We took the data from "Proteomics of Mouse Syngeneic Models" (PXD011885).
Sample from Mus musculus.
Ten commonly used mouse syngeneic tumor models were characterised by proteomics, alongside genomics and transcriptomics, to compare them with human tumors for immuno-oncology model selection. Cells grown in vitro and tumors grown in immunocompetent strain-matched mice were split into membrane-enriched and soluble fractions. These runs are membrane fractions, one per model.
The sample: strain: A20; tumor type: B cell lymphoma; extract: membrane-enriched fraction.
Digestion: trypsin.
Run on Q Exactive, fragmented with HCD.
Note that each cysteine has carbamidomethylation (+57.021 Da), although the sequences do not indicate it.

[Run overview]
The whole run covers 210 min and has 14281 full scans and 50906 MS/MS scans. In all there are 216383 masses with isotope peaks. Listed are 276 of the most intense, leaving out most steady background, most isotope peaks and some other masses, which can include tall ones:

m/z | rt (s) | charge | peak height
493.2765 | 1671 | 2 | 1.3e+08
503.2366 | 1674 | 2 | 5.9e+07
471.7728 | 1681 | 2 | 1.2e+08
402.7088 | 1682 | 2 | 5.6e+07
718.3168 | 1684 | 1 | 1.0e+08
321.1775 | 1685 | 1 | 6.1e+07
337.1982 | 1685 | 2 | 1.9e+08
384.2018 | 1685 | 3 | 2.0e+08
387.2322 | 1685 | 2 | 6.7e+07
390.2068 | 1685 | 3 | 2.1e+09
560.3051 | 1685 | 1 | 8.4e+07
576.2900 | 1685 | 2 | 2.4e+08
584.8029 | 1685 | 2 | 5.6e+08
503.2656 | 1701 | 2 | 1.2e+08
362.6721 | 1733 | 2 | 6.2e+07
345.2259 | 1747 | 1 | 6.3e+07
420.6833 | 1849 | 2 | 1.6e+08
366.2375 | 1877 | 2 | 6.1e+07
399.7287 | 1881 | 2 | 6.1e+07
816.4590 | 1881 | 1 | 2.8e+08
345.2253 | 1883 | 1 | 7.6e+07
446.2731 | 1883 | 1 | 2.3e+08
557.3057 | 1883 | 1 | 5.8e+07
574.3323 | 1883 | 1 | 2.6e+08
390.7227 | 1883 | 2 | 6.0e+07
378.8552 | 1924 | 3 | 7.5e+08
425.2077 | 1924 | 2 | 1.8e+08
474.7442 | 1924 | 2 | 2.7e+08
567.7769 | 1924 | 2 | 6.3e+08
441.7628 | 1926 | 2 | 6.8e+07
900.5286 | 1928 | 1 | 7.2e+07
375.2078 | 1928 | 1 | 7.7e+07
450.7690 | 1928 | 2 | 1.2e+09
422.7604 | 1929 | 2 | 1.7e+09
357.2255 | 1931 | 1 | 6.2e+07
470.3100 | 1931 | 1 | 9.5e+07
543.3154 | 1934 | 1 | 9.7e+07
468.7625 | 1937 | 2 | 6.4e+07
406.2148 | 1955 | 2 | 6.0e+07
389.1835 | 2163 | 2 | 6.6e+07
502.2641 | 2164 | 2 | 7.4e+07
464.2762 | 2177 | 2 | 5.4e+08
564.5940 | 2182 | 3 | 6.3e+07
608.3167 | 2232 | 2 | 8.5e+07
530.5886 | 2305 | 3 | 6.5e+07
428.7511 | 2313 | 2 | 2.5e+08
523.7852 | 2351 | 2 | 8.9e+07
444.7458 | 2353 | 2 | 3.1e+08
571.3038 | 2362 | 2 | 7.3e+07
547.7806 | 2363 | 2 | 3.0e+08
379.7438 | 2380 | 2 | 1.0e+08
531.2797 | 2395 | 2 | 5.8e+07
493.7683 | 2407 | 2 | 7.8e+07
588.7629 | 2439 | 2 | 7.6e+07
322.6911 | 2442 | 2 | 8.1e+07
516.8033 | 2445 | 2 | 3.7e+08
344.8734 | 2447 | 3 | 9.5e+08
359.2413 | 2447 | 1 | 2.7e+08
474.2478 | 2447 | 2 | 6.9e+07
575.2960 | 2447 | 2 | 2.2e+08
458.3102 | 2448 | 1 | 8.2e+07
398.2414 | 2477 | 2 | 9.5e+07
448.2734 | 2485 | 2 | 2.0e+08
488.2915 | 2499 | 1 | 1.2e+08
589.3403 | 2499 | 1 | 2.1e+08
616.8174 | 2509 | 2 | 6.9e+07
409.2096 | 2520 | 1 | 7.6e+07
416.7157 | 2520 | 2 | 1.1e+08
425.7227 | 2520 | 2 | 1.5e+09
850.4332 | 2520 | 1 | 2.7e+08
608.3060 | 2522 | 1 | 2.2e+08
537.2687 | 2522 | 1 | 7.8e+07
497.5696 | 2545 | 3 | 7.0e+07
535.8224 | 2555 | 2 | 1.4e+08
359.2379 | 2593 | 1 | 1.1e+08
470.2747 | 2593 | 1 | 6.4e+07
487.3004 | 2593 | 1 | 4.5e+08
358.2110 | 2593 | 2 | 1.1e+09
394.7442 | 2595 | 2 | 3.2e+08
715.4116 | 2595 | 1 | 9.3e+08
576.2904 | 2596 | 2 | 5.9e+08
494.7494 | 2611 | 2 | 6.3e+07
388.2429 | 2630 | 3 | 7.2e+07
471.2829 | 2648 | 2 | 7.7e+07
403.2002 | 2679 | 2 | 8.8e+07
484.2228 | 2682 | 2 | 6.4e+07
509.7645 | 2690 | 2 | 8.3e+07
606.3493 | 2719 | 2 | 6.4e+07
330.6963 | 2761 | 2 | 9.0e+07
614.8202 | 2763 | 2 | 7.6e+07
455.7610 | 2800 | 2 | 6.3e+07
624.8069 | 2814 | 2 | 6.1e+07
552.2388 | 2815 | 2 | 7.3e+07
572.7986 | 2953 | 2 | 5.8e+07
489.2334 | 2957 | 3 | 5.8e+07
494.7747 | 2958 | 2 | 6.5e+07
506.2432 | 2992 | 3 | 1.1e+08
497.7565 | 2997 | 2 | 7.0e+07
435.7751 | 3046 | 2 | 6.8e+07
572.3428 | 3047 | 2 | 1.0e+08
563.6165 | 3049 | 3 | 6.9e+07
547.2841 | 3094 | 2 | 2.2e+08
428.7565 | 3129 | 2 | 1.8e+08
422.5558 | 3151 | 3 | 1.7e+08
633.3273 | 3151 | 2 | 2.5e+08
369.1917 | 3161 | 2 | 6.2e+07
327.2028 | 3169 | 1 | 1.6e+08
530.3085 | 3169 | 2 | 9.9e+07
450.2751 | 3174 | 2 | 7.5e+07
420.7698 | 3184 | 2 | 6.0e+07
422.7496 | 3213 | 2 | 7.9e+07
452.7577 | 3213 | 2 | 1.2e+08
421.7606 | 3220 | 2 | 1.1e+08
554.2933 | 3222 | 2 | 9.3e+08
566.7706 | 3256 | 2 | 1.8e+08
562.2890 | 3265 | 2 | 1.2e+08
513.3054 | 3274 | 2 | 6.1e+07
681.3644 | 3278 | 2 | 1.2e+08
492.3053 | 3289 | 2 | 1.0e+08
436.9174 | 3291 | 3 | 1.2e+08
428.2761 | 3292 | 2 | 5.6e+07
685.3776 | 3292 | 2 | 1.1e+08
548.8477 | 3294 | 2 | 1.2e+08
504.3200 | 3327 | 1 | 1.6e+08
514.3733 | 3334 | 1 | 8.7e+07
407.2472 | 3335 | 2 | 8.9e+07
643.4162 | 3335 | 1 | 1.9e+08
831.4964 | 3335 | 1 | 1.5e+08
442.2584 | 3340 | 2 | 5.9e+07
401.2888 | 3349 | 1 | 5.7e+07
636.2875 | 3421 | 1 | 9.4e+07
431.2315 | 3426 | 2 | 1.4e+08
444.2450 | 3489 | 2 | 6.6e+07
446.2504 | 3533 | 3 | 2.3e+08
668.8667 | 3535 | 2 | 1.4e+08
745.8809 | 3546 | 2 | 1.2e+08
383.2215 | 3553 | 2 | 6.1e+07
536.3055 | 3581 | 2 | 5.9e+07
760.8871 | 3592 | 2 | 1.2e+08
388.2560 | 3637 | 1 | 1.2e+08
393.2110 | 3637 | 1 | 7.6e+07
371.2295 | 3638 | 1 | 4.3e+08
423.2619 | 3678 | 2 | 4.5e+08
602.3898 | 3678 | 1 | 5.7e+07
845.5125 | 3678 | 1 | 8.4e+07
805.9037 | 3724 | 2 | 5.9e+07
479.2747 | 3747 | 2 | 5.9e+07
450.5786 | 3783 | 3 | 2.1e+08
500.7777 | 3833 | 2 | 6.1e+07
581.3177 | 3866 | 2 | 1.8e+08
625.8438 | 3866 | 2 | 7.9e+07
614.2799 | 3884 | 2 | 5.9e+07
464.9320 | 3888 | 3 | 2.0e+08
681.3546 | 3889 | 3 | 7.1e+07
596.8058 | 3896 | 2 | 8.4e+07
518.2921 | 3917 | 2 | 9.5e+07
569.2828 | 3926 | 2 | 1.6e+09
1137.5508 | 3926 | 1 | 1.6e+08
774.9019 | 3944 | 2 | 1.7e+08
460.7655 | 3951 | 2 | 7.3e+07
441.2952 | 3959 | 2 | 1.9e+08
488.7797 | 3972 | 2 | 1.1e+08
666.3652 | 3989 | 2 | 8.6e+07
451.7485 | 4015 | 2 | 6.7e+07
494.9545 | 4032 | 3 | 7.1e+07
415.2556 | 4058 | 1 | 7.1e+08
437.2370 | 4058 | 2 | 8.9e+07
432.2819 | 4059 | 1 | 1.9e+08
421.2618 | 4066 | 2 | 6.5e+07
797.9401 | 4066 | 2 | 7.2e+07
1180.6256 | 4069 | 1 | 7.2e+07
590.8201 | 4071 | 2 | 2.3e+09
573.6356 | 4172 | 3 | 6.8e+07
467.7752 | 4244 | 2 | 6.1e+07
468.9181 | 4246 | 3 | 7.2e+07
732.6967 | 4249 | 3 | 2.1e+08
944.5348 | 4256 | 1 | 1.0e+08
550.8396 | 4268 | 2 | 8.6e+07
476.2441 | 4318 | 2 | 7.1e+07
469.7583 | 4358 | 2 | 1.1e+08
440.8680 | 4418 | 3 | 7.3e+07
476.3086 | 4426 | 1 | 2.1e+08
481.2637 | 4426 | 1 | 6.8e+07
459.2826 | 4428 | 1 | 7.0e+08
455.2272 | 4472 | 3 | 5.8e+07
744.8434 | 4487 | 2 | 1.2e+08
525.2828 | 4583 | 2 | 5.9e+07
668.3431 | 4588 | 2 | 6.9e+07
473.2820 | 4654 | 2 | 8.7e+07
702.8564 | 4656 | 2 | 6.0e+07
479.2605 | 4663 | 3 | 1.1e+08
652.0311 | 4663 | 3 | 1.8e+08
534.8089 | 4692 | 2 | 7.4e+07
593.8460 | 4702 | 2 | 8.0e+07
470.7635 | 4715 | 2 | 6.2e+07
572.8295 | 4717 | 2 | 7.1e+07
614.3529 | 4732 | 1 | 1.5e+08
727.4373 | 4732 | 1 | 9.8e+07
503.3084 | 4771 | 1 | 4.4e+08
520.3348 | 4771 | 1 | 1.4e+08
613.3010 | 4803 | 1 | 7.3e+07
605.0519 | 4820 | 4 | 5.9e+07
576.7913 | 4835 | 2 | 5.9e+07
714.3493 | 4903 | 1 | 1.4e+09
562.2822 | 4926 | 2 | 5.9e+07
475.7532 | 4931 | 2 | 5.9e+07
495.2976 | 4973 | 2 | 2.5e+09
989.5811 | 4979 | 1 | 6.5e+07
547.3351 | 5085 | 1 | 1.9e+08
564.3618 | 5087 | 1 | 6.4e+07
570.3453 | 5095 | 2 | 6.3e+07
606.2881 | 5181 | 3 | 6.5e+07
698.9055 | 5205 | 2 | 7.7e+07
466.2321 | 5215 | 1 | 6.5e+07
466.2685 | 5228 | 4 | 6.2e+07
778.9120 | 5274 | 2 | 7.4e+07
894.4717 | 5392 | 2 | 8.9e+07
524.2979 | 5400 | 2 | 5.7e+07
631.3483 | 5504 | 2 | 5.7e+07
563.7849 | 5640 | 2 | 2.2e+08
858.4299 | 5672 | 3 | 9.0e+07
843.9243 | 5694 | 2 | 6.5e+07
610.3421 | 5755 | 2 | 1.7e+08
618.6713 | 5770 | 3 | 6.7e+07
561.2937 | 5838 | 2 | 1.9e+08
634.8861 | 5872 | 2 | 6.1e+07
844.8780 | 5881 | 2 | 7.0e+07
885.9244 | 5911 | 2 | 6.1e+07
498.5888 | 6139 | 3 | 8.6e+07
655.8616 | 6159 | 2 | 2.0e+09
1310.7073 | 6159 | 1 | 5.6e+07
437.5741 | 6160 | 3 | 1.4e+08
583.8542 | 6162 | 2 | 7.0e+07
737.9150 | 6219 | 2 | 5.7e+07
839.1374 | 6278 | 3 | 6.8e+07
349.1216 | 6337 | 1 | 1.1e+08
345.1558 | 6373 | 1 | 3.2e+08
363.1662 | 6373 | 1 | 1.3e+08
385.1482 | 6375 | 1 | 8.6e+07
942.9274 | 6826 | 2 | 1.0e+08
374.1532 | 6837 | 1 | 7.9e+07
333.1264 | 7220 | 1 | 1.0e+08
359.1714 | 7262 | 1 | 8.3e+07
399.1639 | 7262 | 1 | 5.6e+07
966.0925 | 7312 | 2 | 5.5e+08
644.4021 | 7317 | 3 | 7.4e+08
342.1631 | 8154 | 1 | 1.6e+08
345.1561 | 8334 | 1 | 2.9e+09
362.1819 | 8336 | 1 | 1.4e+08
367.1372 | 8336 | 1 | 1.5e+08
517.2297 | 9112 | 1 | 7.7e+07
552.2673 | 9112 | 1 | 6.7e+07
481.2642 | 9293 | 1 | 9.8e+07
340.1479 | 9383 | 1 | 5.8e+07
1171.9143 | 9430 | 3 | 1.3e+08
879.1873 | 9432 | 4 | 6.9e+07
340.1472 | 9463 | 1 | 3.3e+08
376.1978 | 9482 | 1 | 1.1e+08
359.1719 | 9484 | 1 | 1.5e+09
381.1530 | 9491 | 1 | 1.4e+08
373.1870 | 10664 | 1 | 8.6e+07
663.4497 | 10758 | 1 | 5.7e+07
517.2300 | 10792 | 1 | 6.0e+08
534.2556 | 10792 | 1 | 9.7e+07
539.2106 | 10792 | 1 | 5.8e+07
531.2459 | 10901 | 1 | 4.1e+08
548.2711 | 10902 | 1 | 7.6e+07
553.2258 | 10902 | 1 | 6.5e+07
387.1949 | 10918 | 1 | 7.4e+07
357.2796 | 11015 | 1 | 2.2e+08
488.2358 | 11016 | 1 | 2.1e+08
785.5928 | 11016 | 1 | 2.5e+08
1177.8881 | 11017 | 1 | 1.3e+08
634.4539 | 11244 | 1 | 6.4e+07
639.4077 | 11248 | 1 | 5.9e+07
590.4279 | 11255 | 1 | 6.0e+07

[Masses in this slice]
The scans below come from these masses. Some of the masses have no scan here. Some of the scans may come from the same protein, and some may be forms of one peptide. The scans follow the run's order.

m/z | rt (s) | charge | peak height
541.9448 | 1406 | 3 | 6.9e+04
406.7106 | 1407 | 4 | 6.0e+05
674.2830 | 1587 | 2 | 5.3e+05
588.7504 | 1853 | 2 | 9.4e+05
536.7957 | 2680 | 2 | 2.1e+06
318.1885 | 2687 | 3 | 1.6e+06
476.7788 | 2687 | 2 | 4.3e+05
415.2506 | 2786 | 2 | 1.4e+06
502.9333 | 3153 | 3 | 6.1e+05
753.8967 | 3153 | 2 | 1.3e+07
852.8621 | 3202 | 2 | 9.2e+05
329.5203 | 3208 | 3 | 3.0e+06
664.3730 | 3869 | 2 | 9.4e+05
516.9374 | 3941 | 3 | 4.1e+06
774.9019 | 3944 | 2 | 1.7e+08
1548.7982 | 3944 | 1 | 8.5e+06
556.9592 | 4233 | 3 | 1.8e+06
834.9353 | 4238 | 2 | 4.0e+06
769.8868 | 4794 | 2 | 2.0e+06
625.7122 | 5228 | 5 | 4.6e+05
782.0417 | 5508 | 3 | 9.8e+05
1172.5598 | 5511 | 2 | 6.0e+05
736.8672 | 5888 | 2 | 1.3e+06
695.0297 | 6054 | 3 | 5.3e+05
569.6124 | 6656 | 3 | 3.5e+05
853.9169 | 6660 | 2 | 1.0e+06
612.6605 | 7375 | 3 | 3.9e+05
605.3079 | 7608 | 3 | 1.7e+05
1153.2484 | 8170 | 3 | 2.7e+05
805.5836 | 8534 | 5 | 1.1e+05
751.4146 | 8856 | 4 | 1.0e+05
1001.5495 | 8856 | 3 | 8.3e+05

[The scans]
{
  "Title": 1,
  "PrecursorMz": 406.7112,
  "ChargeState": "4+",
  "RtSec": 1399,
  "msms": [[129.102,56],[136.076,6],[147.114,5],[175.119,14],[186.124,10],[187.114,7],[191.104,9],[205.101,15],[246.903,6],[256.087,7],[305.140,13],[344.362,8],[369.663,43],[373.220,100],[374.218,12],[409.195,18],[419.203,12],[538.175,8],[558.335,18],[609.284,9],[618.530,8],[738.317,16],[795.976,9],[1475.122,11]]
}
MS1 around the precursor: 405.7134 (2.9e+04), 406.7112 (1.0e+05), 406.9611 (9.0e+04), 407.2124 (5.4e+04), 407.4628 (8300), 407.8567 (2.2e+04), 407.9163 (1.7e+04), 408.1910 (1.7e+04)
Peak annotations: y1 +R = 175.119, y3 +PT = 373.220, y3^2+ = 187.114, y5 +GK = 558.335, b3 +RDH = 409.195, b3^2+ = 205.101, b5^2+ +AE = 305.140, b6 +E = 738.317, b6^2+ = 369.663, int(GK) = 186.124
Possible peptides:
1) RDHAEEVTQGKPTR	very high, 99%

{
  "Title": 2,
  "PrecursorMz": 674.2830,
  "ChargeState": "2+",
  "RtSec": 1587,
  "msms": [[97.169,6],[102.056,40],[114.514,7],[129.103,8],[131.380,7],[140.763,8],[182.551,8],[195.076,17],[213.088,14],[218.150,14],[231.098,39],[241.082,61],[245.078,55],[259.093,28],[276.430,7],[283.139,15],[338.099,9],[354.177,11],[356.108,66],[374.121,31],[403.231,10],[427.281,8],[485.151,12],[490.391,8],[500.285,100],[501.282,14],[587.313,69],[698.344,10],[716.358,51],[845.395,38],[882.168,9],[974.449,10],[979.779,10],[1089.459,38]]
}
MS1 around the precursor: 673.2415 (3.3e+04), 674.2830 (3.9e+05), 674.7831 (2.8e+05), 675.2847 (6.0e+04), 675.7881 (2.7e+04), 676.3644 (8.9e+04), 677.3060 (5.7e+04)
Peak annotations: y2 +AK = 218.150, y4 +GQ = 403.231, y5 +P = 500.285, y6 +S = 587.313, y7 +E = 716.358, y8 +E = 845.395, y9 +E = 974.449, y10 +D = 1089.459, b2 +EE = 259.093, b3 +D = 374.121, y1-H2O = 129.103, y7-H2O = 698.344, b2-H2O = 241.082, b3-H2O = 356.108, b4-H2O = 485.151, a1 = 102.056, a2 = 231.098, int(ED) = 245.078, int(PGQ) = 283.139, int(PGQA) = 354.177
Possible peptides:
1) EEDEEESPGQAK	very high, 99%

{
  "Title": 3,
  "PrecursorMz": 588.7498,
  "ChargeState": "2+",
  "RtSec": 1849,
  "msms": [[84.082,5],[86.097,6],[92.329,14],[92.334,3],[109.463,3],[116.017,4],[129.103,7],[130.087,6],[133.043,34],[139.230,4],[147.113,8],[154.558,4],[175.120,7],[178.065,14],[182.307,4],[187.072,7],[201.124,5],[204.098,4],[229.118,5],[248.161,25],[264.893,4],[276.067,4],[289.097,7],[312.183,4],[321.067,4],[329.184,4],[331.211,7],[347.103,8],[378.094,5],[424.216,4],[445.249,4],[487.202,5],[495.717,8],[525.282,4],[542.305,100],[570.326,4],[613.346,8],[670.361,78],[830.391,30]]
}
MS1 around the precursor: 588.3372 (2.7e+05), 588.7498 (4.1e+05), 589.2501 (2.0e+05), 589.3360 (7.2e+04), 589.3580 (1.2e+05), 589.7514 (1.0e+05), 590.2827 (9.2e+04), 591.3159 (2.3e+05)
Peak annotations: y1 +R = 175.120, y3 +GV = 331.211, y4 +N = 445.249, y5 +P = 542.305, y6 +A = 613.346, y7 +G = 670.361, y8 +C = 830.391, y9^2+ +C = 495.717, b2 +AD = 187.072, b3 +C = 347.103, y5-NH3 = 525.282, y9-NH3^2+ = 487.202, int(DC) = 276.067, int(CGA) = 289.097, int(CC) = 321.067, imm(C(cam)) = 133.043
Possible peptides:
1) ADCCGAPNGVR	very high, 99%

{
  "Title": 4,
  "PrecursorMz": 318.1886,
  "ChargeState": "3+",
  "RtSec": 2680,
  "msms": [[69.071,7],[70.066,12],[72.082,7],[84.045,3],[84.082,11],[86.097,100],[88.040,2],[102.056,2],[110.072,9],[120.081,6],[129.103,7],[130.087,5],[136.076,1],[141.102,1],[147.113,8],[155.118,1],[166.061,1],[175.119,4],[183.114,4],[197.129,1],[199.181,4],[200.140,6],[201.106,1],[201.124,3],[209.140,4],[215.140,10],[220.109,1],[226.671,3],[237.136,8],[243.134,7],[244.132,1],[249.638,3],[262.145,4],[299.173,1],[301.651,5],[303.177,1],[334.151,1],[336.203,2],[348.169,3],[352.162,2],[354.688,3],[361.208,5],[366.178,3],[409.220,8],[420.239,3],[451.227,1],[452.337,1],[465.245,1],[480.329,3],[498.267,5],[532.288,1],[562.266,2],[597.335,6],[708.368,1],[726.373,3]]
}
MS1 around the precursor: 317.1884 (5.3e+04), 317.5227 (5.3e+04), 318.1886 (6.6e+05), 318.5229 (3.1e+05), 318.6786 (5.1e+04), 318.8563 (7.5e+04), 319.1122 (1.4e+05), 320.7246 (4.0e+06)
Peak annotations: y1 +K = 147.113, y3 +VD = 361.208, y4 +H = 498.267, y4^2+ = 249.638, y5 +V = 597.335, y5^2+ = 299.173, y6 +E = 726.373, y7^2+ +L = 420.239, y1-H2O = 129.103, y1-NH3 = 130.087, y2-H2O = 244.132, y6-H2O = 708.368, y6-H2O^2+ = 354.688, a2 = 199.181, int(VH-CO) = 209.140, int(LE-CO) = 215.140, int(VH) = 237.136, int(LE) = 243.134, int(VHV) = 336.203, int(EVH-H2O) = 348.169, int(HVD) = 352.162, int(EVH) = 366.178, int(VHVD) = 451.227, int(EVHV) = 465.245, imm(V) = 72.082, imm(E-H2O) = 84.045, imm(K-NH3) = 84.082, imm(L/I) = 86.097, imm(D) = 88.040, imm(E) = 102.056, imm(H) = 110.072
Possible peptides:
1) ILEVHVDK	very high, 99%

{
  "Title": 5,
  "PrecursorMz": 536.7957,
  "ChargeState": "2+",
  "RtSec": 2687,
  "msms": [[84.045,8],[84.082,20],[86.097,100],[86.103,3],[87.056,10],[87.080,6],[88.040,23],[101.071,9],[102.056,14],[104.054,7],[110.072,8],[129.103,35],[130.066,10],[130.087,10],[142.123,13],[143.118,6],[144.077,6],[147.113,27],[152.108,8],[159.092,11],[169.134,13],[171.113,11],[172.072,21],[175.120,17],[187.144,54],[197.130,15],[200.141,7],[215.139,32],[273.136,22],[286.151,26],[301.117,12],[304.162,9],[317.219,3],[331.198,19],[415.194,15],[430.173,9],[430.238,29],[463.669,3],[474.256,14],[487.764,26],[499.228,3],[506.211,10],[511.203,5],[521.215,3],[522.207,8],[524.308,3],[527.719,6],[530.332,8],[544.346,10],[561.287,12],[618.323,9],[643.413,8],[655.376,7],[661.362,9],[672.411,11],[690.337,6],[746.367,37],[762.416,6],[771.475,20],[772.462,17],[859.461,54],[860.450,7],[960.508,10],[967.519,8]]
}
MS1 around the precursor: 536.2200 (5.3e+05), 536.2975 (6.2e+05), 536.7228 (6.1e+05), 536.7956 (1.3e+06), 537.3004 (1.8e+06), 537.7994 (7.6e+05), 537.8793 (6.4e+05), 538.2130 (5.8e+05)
Peak annotations: y1 +K = 147.113, y3 +PS = 331.198, y5 +AK = 530.332, y6 +I = 643.413, y7 +E = 772.462, b3 +NWE = 430.173, y1-H2O = 129.103, y1-NH3 = 130.087, a1 = 87.056, a2 = 273.136, imm(E-H2O) = 84.045, imm(K-NH3) = 84.082, imm(L/I) = 86.097, imm(E) = 102.056, imm(W) = 159.092
Possible peptides:
1) NWEIAKPSK	high, 85%
2) NGEVQNLAVK isolated at M+1	very low, 5%
More than one peptide fits the precursor and some of the fragments.

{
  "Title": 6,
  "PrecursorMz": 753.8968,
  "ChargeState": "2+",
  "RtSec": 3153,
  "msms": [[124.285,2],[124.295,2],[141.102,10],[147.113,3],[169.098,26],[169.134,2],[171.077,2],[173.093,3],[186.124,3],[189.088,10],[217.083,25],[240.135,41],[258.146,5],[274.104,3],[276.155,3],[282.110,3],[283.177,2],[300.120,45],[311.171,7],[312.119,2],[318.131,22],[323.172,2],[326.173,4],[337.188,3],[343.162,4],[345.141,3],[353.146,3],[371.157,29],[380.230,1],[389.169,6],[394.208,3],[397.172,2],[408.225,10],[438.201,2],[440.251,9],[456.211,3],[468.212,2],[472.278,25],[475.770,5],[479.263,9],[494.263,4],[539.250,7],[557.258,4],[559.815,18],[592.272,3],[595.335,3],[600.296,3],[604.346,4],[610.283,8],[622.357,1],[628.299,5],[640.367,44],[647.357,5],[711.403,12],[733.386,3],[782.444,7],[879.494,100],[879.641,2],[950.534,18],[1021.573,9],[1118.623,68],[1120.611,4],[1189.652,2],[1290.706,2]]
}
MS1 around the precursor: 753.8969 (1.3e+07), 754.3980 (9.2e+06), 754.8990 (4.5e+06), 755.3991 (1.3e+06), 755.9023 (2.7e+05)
Peak annotations: y1 +K = 147.113, y2 +E = 276.155, y4 +PV = 472.278, y6 +PA = 640.367, y7 +A = 711.403, y8 +A = 782.444, y9 +P = 879.494, y9^2+ = 440.251, y10 +A = 950.534, y10^2+ = 475.770, y11 +A = 1021.573, y12 +P = 1118.623, y12^2+ = 559.815, y13 +A = 1189.652, y13^2+ = 595.335, y14 +T = 1290.706, b2 +SE = 217.083, b3 +T = 318.131, b4 +A = 389.169, b6 +PA = 557.258, b7 +A = 628.299, y2-H2O = 258.146, y6-H2O = 622.357, b3-H2O = 300.120, b4-H2O = 371.157, b5-H2O = 468.212, b6-H2O = 539.250, b7-H2O = 610.283, a2 = 189.088, a7 = 600.296, int(AP-CO) = 141.102, int(AP) = 169.098, int(TA) = 173.093, int(APA) = 240.135, int(APAA) = 311.171, int(PVE) = 326.173, int(PAAP) = 337.188, int(PAAPA) = 408.225, int(PAAPAA) = 479.263, int(PAPVE) = 494.263
Possible peptides:
1) SETAPAAPAAPAPVEK	very high, 99%

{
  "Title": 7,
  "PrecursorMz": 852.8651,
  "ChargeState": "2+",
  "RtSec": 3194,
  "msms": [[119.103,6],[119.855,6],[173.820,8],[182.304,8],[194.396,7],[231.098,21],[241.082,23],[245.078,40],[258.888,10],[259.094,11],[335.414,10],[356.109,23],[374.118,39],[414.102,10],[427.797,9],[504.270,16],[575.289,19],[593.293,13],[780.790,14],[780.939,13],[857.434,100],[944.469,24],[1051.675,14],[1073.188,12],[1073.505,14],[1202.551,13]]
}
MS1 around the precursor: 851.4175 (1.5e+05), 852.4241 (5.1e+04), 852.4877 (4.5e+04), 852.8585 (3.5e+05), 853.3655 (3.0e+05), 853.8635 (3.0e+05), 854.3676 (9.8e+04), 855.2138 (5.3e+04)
Against scan 2, this peptide measures about 357.16 Da heavier. Recurring here: that scan's b2 and b3. Shifted by that mass: scan 2's y5 to 857.434 (y8 here), y6 to 944.469 (y9 here), y7 to 1073.505 (y10 here), y8 to 1202.551 (y11 here).
Peak annotations: y4 = 504.270, y8 = 857.434, y9 +S = 944.469, y10 +E = 1073.505, y11 +E = 1202.551, b2 +EE = 259.094, b3 +D = 374.118, b2-H2O = 241.082, b3-H2O = 356.109, a2 = 231.098, int(ED) = 245.078
Possible peptides:
1) EEDEEESPGQAKDEL	very high, 99%

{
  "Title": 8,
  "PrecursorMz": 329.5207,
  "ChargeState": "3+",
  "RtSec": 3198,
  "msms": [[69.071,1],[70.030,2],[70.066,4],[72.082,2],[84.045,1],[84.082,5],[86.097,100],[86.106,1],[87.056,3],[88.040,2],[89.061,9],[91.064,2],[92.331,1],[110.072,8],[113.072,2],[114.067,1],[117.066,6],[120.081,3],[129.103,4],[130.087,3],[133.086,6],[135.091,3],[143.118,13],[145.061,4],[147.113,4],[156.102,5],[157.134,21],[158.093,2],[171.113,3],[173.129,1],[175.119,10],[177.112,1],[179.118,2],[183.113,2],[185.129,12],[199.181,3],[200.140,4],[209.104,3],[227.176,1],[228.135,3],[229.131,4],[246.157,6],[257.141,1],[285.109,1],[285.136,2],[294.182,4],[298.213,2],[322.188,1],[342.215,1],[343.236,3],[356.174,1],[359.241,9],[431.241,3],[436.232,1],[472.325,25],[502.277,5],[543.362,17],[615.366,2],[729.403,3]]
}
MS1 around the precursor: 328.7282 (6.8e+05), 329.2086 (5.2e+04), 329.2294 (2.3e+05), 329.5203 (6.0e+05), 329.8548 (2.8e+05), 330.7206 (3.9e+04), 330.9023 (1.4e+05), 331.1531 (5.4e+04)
Peak annotations: y1 +K = 147.113, y2 +F = 294.182, y3 +H = 431.241, y4 +A = 502.277, y5 +I = 615.366, y6 +N = 729.403, b2 +SG = 145.061, y1-H2O = 129.103, y1-NH3 = 130.087, a2 = 117.066, int(GL-CO) = 143.118, int(IA-CO) = 157.134, int(GL) = 171.113, int(IA) = 185.129, int(LN-CO) = 200.140, int(AH) = 209.104, int(LN) = 228.135, int(HF-CO) = 257.141, int(HF) = 285.136, int(IAH) = 322.188, int(AHF) = 356.174, int(NIAH) = 436.232, imm(K-NH3) = 84.082, imm(L/I) = 86.097, imm(N) = 87.056, imm(H) = 110.072, imm(F) = 120.081
Possible peptides:
1) SGLNIAHFK	very high, 99%

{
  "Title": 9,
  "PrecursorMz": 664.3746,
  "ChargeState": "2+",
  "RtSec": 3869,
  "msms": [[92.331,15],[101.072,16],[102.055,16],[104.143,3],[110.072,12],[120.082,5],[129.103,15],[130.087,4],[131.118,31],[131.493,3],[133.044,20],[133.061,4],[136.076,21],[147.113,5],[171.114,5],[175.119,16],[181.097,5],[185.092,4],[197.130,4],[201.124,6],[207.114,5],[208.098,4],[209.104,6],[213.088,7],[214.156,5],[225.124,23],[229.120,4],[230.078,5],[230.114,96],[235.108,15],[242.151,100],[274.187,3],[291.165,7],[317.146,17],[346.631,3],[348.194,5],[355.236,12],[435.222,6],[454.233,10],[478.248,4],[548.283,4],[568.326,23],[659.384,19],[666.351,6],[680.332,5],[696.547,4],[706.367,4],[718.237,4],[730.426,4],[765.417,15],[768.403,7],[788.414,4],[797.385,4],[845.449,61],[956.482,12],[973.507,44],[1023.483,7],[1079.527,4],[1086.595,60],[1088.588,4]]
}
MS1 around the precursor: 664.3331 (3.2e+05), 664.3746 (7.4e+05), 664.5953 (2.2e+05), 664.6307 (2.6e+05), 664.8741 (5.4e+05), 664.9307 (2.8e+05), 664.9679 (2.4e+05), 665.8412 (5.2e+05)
Peak annotations: y1 +R = 175.119, y2 +V = 274.187, y6 = 659.384, y8 +GE = 845.449, y9 +Q = 973.507, y10 +I = 1086.595, b2 +LQ = 242.151, b3 +I = 355.236, y9-NH3 = 956.482, y9-H2O^2+ = 478.248, b2-NH3 = 225.124, a2 = 214.156, int(GL) = 171.114, imm(Q) = 101.072, imm(E) = 102.055
Possible peptides:
1) LQIQGESQGLVR	very high, 99%

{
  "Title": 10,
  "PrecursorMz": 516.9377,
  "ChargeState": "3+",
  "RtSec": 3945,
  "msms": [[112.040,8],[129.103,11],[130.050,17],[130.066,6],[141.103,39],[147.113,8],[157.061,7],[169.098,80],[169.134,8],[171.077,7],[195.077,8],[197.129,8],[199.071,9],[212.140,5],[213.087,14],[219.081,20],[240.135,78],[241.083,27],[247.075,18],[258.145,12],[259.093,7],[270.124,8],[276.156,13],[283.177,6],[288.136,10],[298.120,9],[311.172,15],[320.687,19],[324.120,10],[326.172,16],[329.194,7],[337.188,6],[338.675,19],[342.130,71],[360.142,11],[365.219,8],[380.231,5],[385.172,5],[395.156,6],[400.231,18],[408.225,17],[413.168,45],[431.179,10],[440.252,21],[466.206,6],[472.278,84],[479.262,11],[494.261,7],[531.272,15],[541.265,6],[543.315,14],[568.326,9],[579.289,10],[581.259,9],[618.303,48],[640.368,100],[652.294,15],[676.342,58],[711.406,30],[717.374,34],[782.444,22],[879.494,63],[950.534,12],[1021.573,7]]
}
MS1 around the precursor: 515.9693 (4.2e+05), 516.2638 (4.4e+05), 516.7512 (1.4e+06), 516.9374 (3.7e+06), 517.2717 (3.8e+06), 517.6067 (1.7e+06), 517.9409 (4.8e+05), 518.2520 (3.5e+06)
Relative to scan 6, this peptide measures about 42.01 Da heavier. Shared peaks include scan 6's y4, y6, y7, y8, y9, y9^2+, y10 and y11. Moved by the same mass: that scan's b2 to 259.093, b3 to 360.142, b4 to 431.179.
Peak annotations: y1 +K = 147.113, y2 +E = 276.156, y4 +PV = 472.278, y5 +A = 543.315, y6 +P = 640.368, y6^2+ = 320.687, y7 +A = 711.406, y8 +A = 782.444, y9 +P = 879.494, y9^2+ = 440.252, y10 +A = 950.534, y11 +A = 1021.573, b1 +(ac)-S = 130.050, b2 +E = 259.093, b3 +T = 360.142, b4 +A = 431.179, y1-H2O = 129.103, y2-H2O = 258.145, b2-H2O = 241.083, b3-H2O = 342.130, b4-H2O = 413.168, b6-H2O = 581.259, b7-H2O = 652.294, int(AP-CO) = 141.103, int(AP) = 169.098, int(PV-CO) = 169.134, int(PV) = 197.129, int(APA) = 240.135, int(APAA) = 311.172, int(PVE) = 326.172, int(PAAP) = 337.188, int(PAPV) = 365.219, int(PAAPA) = 408.225, int(PAAPAA) = 479.262, int(PAPVE) = 494.261
Possible peptides:
1) (ac)-SETAPAAPAAPAPVEK	very high, 99%

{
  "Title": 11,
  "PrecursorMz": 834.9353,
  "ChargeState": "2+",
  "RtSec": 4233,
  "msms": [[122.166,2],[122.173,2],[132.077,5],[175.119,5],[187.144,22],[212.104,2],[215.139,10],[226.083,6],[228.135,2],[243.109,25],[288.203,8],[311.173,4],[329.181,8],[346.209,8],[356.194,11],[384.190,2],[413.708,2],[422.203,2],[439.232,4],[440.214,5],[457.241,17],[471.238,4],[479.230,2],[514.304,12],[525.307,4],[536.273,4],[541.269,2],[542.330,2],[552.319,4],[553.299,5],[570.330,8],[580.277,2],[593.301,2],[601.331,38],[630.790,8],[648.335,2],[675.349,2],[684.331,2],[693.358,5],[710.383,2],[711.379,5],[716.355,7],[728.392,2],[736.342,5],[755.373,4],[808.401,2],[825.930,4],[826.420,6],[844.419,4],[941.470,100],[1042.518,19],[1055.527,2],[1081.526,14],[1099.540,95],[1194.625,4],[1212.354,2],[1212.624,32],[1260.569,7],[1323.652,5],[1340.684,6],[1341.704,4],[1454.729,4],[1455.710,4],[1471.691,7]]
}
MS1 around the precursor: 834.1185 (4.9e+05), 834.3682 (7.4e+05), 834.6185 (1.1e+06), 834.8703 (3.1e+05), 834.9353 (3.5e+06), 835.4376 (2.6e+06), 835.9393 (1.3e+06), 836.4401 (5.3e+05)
Peak annotations: y1 +R = 175.119, y2 +L = 288.203, y4 +PE = 514.304, y5 +S = 601.331, y6 +D = 716.355, y7 +Q = 844.419, y8 +P = 941.470, y8^2+ = 471.238, y9 +T = 1042.518, y10 +G = 1099.540, y11 +L = 1212.624, y12 +Q = 1340.684, y13 +N = 1454.729, b2 +TL = 215.139, b3 +N = 329.181, b4 +Q = 457.241, b5 +L = 570.330, b7 +GT = 728.392, y7-H2O^2+ = 413.708, y10-H2O = 1081.526, y10-H2O^2+ = 541.269, y11-H2O = 1194.625, y12-NH3 = 1323.652, b3-H2O = 311.173, b4-H2O = 439.232, b4-NH3 = 440.214, b5-H2O = 552.319, b5-NH3 = 553.299, b7-H2O = 710.383, a2 = 187.144, a5 = 542.330, precursor-H2O^2+ = 825.930, precursor-NH3^2+ = 826.420, int(LN) = 228.135, int(NQ) = 243.109, int(LNQ) = 356.194, int(GTPQ) = 384.190
Possible peptides:
1) TLNQLGTPQDSPELR	very high, 99%

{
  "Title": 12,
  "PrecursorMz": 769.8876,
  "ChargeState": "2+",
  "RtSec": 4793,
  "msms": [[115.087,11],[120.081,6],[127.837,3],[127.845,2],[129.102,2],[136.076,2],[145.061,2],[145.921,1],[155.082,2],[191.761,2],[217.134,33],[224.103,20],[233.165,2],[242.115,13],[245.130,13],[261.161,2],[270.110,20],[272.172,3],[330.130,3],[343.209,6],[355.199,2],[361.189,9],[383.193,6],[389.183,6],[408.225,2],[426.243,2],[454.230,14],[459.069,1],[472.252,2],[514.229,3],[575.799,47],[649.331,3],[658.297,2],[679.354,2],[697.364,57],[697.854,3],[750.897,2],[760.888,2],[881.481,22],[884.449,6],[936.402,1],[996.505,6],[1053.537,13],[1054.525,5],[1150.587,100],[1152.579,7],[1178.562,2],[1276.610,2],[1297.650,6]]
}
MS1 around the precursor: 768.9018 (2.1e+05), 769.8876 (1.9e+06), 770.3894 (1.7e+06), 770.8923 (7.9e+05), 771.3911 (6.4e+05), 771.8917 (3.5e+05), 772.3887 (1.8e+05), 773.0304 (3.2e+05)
Peak annotations: y2 +PR = 272.172, y3 +A = 343.209, y4 +E = 472.252, y6 +PQ = 697.364, y8 +LA = 881.481, y9 +D = 996.505, y10 +G = 1053.537, y11 +P = 1150.587, y11^2+ = 575.799, y12 +F = 1297.650, y12^2+ = 649.331, y13^2+ +P = 697.854, b2 +GS = 145.061, b3 +P = 242.115, b4 +F = 389.183, y6-H2O = 679.354, b3-H2O = 224.103, b12-H2O = 1178.562, a4 = 361.189, precursor-H2O^2+ = 760.888, int(PG) = 155.082, int(PF-CO) = 217.134, int(PF) = 245.130, int(PGD) = 270.110, int(PGDL) = 383.193, int(PGDLA) = 454.230, int(PFPGD) = 514.229, imm(F) = 120.081
Possible peptides:
1) GSPFPGDLAPQEAPR	very high, 99%

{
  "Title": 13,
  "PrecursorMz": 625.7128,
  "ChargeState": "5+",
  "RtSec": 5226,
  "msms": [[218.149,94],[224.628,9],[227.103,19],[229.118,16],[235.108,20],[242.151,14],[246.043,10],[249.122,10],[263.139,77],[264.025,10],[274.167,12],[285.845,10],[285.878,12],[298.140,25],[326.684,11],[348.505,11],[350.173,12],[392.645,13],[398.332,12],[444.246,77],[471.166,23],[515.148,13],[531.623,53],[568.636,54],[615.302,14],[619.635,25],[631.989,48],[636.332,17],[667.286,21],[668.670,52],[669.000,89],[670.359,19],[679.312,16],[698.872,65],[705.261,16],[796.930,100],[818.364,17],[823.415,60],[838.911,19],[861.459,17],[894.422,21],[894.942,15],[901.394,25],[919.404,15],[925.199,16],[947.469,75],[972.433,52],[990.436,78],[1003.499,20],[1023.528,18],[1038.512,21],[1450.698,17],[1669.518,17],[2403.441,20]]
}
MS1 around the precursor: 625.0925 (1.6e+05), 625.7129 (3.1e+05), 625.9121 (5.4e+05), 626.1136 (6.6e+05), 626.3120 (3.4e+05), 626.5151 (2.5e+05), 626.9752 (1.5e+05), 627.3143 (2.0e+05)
Peak annotations: y2 +AK = 218.149, y4 +PE = 444.246, y11^2+ = 670.359, y12^2+ +G = 698.872, y14^2+ +PV = 796.930, y14^3+ = 531.623, y15^2+ +E = 861.459, y17^2+ +GD = 947.469, y17^3+ = 631.989, b2 +SF = 235.108, b6 = 705.261, b7 +L = 818.364, b8 +T = 919.404, b9 +A = 990.436, b24^3+ = 894.422, b8-H2O = 901.394, b9-H2O = 972.433, int(EP) = 227.103, int(DL) = 229.118, int(IQ) = 242.151, int(PEA) = 298.140, int(SMHD) = 471.166
Possible peptides:
1) SFSMHDLTAIQGDEPVGHRPYQTLPEAK	high, 90%

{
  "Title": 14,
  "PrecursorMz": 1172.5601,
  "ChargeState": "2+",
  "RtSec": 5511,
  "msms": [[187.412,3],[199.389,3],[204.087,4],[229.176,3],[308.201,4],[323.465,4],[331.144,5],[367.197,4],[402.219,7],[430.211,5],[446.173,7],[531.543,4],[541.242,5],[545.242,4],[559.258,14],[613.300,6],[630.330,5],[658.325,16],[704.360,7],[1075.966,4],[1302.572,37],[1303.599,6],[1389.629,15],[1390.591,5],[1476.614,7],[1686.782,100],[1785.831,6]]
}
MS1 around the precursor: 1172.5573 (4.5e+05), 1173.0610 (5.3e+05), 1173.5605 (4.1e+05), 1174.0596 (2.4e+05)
Peak annotations: y6 = 704.360, y12 = 1302.572, y13 +S = 1389.629, y16 +PLS = 1686.782, y17 +V = 1785.831, b3 +LCG = 331.144, b4 +V = 430.211, b5 +E = 559.258, b6 +V = 658.325, b5-H2O = 541.242, a4 = 402.219, a6 = 630.330, int(CGVE) = 446.173
Possible peptides:
1) LCGVEVPLSSPAADEDAETEVR	high, 90%

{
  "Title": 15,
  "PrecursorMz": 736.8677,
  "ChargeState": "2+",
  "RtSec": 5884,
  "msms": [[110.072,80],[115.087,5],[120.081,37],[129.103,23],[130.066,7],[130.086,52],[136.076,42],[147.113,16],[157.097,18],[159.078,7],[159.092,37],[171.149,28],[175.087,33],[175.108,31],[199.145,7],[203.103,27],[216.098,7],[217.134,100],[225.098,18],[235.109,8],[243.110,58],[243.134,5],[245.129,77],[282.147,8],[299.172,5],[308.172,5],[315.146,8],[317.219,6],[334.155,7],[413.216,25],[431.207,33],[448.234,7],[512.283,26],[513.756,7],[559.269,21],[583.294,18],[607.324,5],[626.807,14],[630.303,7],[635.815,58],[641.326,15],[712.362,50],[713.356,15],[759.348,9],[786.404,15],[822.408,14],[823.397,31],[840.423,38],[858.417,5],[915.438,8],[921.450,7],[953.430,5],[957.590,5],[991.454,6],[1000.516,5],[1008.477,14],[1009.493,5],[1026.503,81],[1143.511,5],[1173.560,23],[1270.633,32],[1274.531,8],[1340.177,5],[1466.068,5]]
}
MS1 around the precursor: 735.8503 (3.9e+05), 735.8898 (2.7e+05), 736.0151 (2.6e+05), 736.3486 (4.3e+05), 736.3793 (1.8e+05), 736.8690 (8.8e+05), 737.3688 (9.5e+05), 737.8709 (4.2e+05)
Peak annotations: y2 +HS = 243.110, y4 +GL = 413.216, y5 +V = 512.283, y6 +E = 641.326, y7 +A = 712.362, y8 +Q = 840.423, y9 +W = 1026.503, y9^2+ = 513.756, y10 +F = 1173.560, y11 +P = 1270.633, y11^2+ = 635.815, b2 +TT = 203.103, y2-H2O = 225.098, y8-H2O = 822.408, y8-NH3 = 823.397, y11-H2O^2+ = 626.807, b3-H2O = 282.147, a2 = 175.108, int(VG-CO) = 129.103, int(VG) = 157.097, int(PF-CO) = 217.134, int(PF) = 245.129, int(GLH) = 308.172, int(WQ) = 315.146, int(FW) = 334.155, int(PFW) = 431.207, int(PFWQ) = 559.269, int(PFWQA) = 630.303, int(PFWQAE) = 759.348, imm(H) = 110.072, imm(F) = 120.081, imm(W) = 159.092
Possible peptides:
1) TTPFWQAEVGLHS	very high, 99%

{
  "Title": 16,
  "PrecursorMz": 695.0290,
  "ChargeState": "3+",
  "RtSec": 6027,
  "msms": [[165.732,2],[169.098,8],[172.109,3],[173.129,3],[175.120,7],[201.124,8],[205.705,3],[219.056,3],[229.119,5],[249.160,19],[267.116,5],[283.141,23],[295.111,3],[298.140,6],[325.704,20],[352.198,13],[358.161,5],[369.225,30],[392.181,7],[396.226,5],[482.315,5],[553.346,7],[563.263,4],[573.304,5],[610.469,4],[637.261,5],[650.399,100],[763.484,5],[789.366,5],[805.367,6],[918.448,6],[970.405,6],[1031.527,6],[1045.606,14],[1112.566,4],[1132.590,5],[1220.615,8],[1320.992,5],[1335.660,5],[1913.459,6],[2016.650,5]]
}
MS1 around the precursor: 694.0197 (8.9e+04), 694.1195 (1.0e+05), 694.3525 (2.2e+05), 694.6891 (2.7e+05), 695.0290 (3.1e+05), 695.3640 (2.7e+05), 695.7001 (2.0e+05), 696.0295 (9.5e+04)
Peak annotations: y1 +R = 175.120, y3 +PP = 369.225, y5 +AL = 553.346, y6 +P = 650.399, y6^2+ = 325.704, y7 +L = 763.484, b2 +MY = 295.111, b5 +ENV = 637.261, y3-NH3 = 352.198, a2 = 267.116, int(PA) = 169.098, int(PGQ) = 283.141, int(PGQL) = 396.226
Possible peptides:
1) MYENVLNSSPGQLPALPPR	very high, 99%

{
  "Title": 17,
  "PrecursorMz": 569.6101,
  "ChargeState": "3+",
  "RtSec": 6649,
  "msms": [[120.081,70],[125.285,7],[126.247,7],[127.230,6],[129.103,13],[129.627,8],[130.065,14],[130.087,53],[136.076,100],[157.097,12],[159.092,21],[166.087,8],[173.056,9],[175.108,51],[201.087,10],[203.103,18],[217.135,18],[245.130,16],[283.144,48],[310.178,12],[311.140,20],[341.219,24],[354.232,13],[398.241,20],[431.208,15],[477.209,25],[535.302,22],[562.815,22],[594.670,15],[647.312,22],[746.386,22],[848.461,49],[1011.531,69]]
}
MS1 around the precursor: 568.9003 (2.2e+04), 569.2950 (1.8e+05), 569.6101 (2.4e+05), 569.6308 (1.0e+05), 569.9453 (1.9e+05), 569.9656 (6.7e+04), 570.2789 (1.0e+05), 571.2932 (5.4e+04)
Relative to scan 15, this peptide measures about 234.09 Da heavier. Recurring here: that scan's b2. Shifted by that mass: scan 15's y2 to 477.209 (y4 here), y4 to 647.312 (y6 here), y5 to 746.386 (y7 here).
Peak annotations: y1 +F = 166.087, y4 +HSS = 477.209, y6 +GL = 647.312, y7 +V = 746.386, b2 +TT = 203.103, a2 = 175.108, int(PFW) = 431.208, imm(F) = 120.081, imm(W) = 159.092
Possible peptides:
1) TTPFWQAEVGLHSSF	high, 90%
Likely interfering peptide: DGVYFLYEALHGPPK/3 at m/z 569.29, with b2 = 173.056, y3 = 341.219, y4 = 398.241, y5 = 535.302, y8 = 848.461, y9 = 1011.531

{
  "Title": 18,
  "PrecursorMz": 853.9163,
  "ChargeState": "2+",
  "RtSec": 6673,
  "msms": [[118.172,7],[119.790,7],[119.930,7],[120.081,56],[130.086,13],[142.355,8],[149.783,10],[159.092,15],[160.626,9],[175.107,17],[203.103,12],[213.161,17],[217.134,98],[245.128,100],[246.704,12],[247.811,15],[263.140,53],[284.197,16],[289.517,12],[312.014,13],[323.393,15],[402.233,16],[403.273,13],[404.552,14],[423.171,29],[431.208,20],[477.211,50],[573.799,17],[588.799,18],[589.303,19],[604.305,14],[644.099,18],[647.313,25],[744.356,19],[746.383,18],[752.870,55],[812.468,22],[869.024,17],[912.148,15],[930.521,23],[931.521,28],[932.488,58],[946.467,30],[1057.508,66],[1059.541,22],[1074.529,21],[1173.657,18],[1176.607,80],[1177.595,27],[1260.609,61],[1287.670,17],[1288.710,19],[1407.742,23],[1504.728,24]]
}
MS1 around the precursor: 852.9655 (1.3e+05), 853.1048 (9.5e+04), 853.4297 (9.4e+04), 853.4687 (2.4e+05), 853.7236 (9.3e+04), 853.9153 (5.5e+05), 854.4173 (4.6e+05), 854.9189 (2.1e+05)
Same neutral mass as scan 17, in a different charge state and at about the same time. Shared peaks include scan 17's b2, y4, y6 and y7.
Peak annotations: y4 = 477.211, y6 +GL = 647.313, y7 +V = 746.383, y9 +AE = 946.467, y10 +Q = 1074.529, y11 +W = 1260.609, y13 +PF = 1504.728, y13^2+ = 752.870, b2 +TT = 203.103, y10-NH3 = 1057.508, y13-NH3^2+ = 744.356, a2 = 175.107, int(PFW) = 431.208, imm(F) = 120.081, imm(W) = 159.092
Possible peptides:
1) TTPFWQAEVGLHSSF	very high, 99%

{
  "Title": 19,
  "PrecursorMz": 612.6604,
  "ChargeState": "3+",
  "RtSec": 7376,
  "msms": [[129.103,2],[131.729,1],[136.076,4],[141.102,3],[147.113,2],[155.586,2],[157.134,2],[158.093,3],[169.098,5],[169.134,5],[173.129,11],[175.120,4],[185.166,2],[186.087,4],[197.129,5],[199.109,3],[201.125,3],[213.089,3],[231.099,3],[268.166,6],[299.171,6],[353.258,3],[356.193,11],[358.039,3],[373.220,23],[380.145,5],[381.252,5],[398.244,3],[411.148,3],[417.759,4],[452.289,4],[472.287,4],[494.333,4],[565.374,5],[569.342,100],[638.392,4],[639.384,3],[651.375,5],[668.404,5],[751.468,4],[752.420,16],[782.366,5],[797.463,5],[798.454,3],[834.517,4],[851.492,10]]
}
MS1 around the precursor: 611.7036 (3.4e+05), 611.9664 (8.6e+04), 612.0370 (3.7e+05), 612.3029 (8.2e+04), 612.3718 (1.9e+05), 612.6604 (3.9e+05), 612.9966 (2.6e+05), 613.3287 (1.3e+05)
Peak annotations: y1 +K = 147.113, y5 = 651.375, y6 +T = 752.420, y7 +V = 851.492, b2 +NA = 186.087, b3 +I = 299.171, b4 +V = 398.244, y1-H2O = 129.103, a2 = 158.093, imm(Y) = 136.076
Possible peptides:
1) NAIVNCAELVTYDLIK	high, 90%
Likely interfering peptide: LAPAVLLSGLTEVPVPTR/3 at m/z 611.70, with y1 = 175.120, y3 = 373.220, b5 = 452.289, y4 = 472.287, b6 = 565.374, y5 = 569.342

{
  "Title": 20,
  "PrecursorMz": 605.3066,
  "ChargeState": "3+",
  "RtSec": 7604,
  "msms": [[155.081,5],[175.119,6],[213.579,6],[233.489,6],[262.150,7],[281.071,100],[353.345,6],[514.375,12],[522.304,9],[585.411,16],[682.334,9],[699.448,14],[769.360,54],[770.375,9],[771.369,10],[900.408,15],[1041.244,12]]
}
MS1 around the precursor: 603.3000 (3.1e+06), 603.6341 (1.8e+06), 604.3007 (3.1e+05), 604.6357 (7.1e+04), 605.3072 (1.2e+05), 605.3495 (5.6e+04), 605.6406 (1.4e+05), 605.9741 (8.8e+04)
Peak annotations: y1 +R = 175.119, y2 +S = 262.150, y4 +FI = 522.304, y5 +C = 682.334, y6 +S = 769.360, y7 +M = 900.408
Possible peptides:
1) VGLFTEIGPMSCFISR	high, 90%

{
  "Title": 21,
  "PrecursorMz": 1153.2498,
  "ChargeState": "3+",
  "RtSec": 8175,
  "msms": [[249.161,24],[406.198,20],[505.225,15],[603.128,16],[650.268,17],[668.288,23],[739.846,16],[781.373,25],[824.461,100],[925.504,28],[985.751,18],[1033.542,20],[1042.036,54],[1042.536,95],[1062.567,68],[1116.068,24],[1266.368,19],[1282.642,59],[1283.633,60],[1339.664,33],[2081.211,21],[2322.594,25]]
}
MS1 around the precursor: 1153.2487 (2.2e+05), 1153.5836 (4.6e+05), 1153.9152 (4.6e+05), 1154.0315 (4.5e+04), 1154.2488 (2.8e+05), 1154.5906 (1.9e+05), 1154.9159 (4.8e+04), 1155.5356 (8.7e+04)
Peak annotations: y7 = 824.461, y8 +T = 925.504, y9 +H = 1062.567, y18^2+ = 1042.036, y22^2+ = 1282.642, b3 +LYE = 406.198, b5 +FD = 668.288, b6 +L = 781.373, y18-NH3^2+ = 1033.542, a2 = 249.161, int(EFDL) = 505.225, y18^2+ iso1 = 1042.536
Possible peptides:
1) LYEFDLINGYFPTVNYTTMIHTPENPVIR	high, 90%

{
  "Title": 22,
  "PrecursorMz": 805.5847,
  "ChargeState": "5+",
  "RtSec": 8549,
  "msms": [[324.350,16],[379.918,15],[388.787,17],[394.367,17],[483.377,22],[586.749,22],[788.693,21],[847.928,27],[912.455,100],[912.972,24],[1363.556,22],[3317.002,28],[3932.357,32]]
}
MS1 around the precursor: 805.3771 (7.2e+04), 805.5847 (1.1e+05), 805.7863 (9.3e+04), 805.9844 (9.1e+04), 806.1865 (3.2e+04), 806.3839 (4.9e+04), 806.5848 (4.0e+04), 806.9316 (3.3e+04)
Peak annotations: y15^2+ = 847.928, y16^2+ +E = 912.455
Possible peptides:
1) DLGMMIHEQGDMIDSIEANVESAEVHVQQANQQLSR isolated at M+1	low, 55%
2) something else	low, 45%

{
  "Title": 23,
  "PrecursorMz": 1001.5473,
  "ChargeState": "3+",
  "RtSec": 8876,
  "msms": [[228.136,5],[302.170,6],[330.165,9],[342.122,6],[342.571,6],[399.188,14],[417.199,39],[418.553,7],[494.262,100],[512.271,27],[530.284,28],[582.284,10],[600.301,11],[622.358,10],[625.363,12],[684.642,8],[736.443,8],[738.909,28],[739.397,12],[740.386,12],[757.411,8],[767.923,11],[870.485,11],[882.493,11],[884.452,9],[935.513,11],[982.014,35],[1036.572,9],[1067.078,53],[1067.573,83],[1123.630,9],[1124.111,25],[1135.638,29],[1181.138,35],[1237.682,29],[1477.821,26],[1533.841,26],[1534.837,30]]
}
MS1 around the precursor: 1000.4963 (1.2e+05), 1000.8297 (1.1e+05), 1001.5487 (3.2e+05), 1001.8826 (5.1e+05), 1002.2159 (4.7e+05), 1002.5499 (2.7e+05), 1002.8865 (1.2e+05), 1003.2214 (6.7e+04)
Peak annotations: y4 = 494.262, y5 +K = 622.358, y8 +EAL = 935.513, y9 +T = 1036.572, y10 +V = 1135.638, y13^2+ +PLM = 738.909, y14 +G = 1533.841, y19^2+ = 982.014, y21^2+ +GI = 1067.078, b3 +SIT = 302.170, b4 +D = 417.199, b5 +I = 530.284, b7 +IN = 757.411, b8 +I = 870.485, b4-H2O = 399.188, b5-H2O = 512.271, b6-H2O = 625.363, b7-H2O = 739.397, b7-NH3 = 740.386, int(IN) = 228.136, int(ITD) = 330.165, y21^2+ iso1 = 1067.573, y14 iso1 = 1534.837
Possible peptides:
1) SITDIINIGIGGSDLGPLMVTEALKPYSK	high, 90%

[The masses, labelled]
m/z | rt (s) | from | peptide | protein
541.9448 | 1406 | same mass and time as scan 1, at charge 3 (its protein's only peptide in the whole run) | RDHAEEVTQGKPTR | Mdc1 (rests on one peptide)
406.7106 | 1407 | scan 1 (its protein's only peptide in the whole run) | RDHAEEVTQGKPTR | Mdc1 (rests on one peptide)
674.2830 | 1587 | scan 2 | EEDEEESPGQAK | Calr
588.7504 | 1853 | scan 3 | ADCCGAPNGVR | Sgpp1
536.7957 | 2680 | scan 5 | NWEIAKPSK | Scimp
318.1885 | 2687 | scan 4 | ILEVHVDK | Dnaja2
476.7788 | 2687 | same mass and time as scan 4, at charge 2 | ILEVHVDK | Dnaja2
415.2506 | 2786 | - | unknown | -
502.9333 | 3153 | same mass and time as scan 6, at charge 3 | SETAPAAPAAPAPVEK | H1-3
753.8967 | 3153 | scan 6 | SETAPAAPAAPAPVEK | H1-3
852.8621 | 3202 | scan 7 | EEDEEESPGQAKDEL | Calr
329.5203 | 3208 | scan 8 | SGLNIAHFK | Cyp51a1
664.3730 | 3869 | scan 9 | LQIQGESQGLVR | Ucp2
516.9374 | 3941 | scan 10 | (ac)-SETAPAAPAAPAPVEK | H1-3
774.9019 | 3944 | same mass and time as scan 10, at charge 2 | (ac)-SETAPAAPAAPAPVEK | H1-3
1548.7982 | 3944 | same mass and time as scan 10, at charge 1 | (ac)-SETAPAAPAAPAPVEK | H1-3
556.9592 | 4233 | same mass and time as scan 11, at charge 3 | TLNQLGTPQDSPELR | Stx7
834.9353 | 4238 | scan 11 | TLNQLGTPQDSPELR | Stx7
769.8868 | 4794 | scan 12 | GSPFPGDLAPQEAPR | Scimp
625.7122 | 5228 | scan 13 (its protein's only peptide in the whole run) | SFSMHDLTAIQGDEPVGHRPYQTLPEAK | Reep3 (rests on one peptide)
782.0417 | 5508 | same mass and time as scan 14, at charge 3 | LCGVEVPLSSPAADEDAETEVR | Sgpp1
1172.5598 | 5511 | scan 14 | LCGVEVPLSSPAADEDAETEVR | Sgpp1
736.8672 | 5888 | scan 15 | TTPFWQAEVGLHS | Scimp
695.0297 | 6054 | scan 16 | MYENVLNSSPGQLPALPPR | Scimp
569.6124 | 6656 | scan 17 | TTPFWQAEVGLHSSF | Scimp
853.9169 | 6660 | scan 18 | TTPFWQAEVGLHSSF | Scimp
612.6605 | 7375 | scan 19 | NAIVNCAELVTYDLIK | Ucp2
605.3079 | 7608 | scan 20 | VGLFTEIGPMSCFISR | Polr2g
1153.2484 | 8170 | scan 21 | LYEFDLINGYFPTVNYTTMIHTPENPVIR | Cyp51a1
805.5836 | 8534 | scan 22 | DLGMMIHEQGDMIDSIEANVESAEVHVQQANQQLSR isolated at M+1 (uncertain) | Stx7, if the peptide is right
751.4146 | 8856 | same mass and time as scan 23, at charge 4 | SITDIINIGIGGSDLGPLMVTEALKPYSK | Gpi
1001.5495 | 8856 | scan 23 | SITDIINIGIGGSDLGPLMVTEALKPYSK | Gpi

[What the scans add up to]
- Scans 2 and 7: 2 peptides of Calreticulin (Calr, P14211). These scans cover residues 402-416 of its 416 residues.
- Scans 3 and 14: 2 peptides of Sphingosine-1-phosphate phosphatase 1 (Sgpp1, Q9JI99). These scans cover residues 26-47 and 69-79 of its 430 residues.
- Scans 5, 12, 15, 16, 17 and 18: 5 peptides of SLP adapter and CSK-interacting membrane protein (Scimp, Q3UU41). These scans cover residues 40-48, 57-90 and 136-150 of its 150 residues.
- Scans 8 and 21: 2 peptides of Lanosterol 14-alpha demethylase (Cyp51a1, Q8K0C4). These scans cover residues 161-169 and 469-497 of its 503 residues.
- Scans 9 and 19: 2 peptides of Dicarboxylate carrier UCP2 (Ucp2, P70406). These scans cover residues 41-52 and 186-201 of its 309 residues.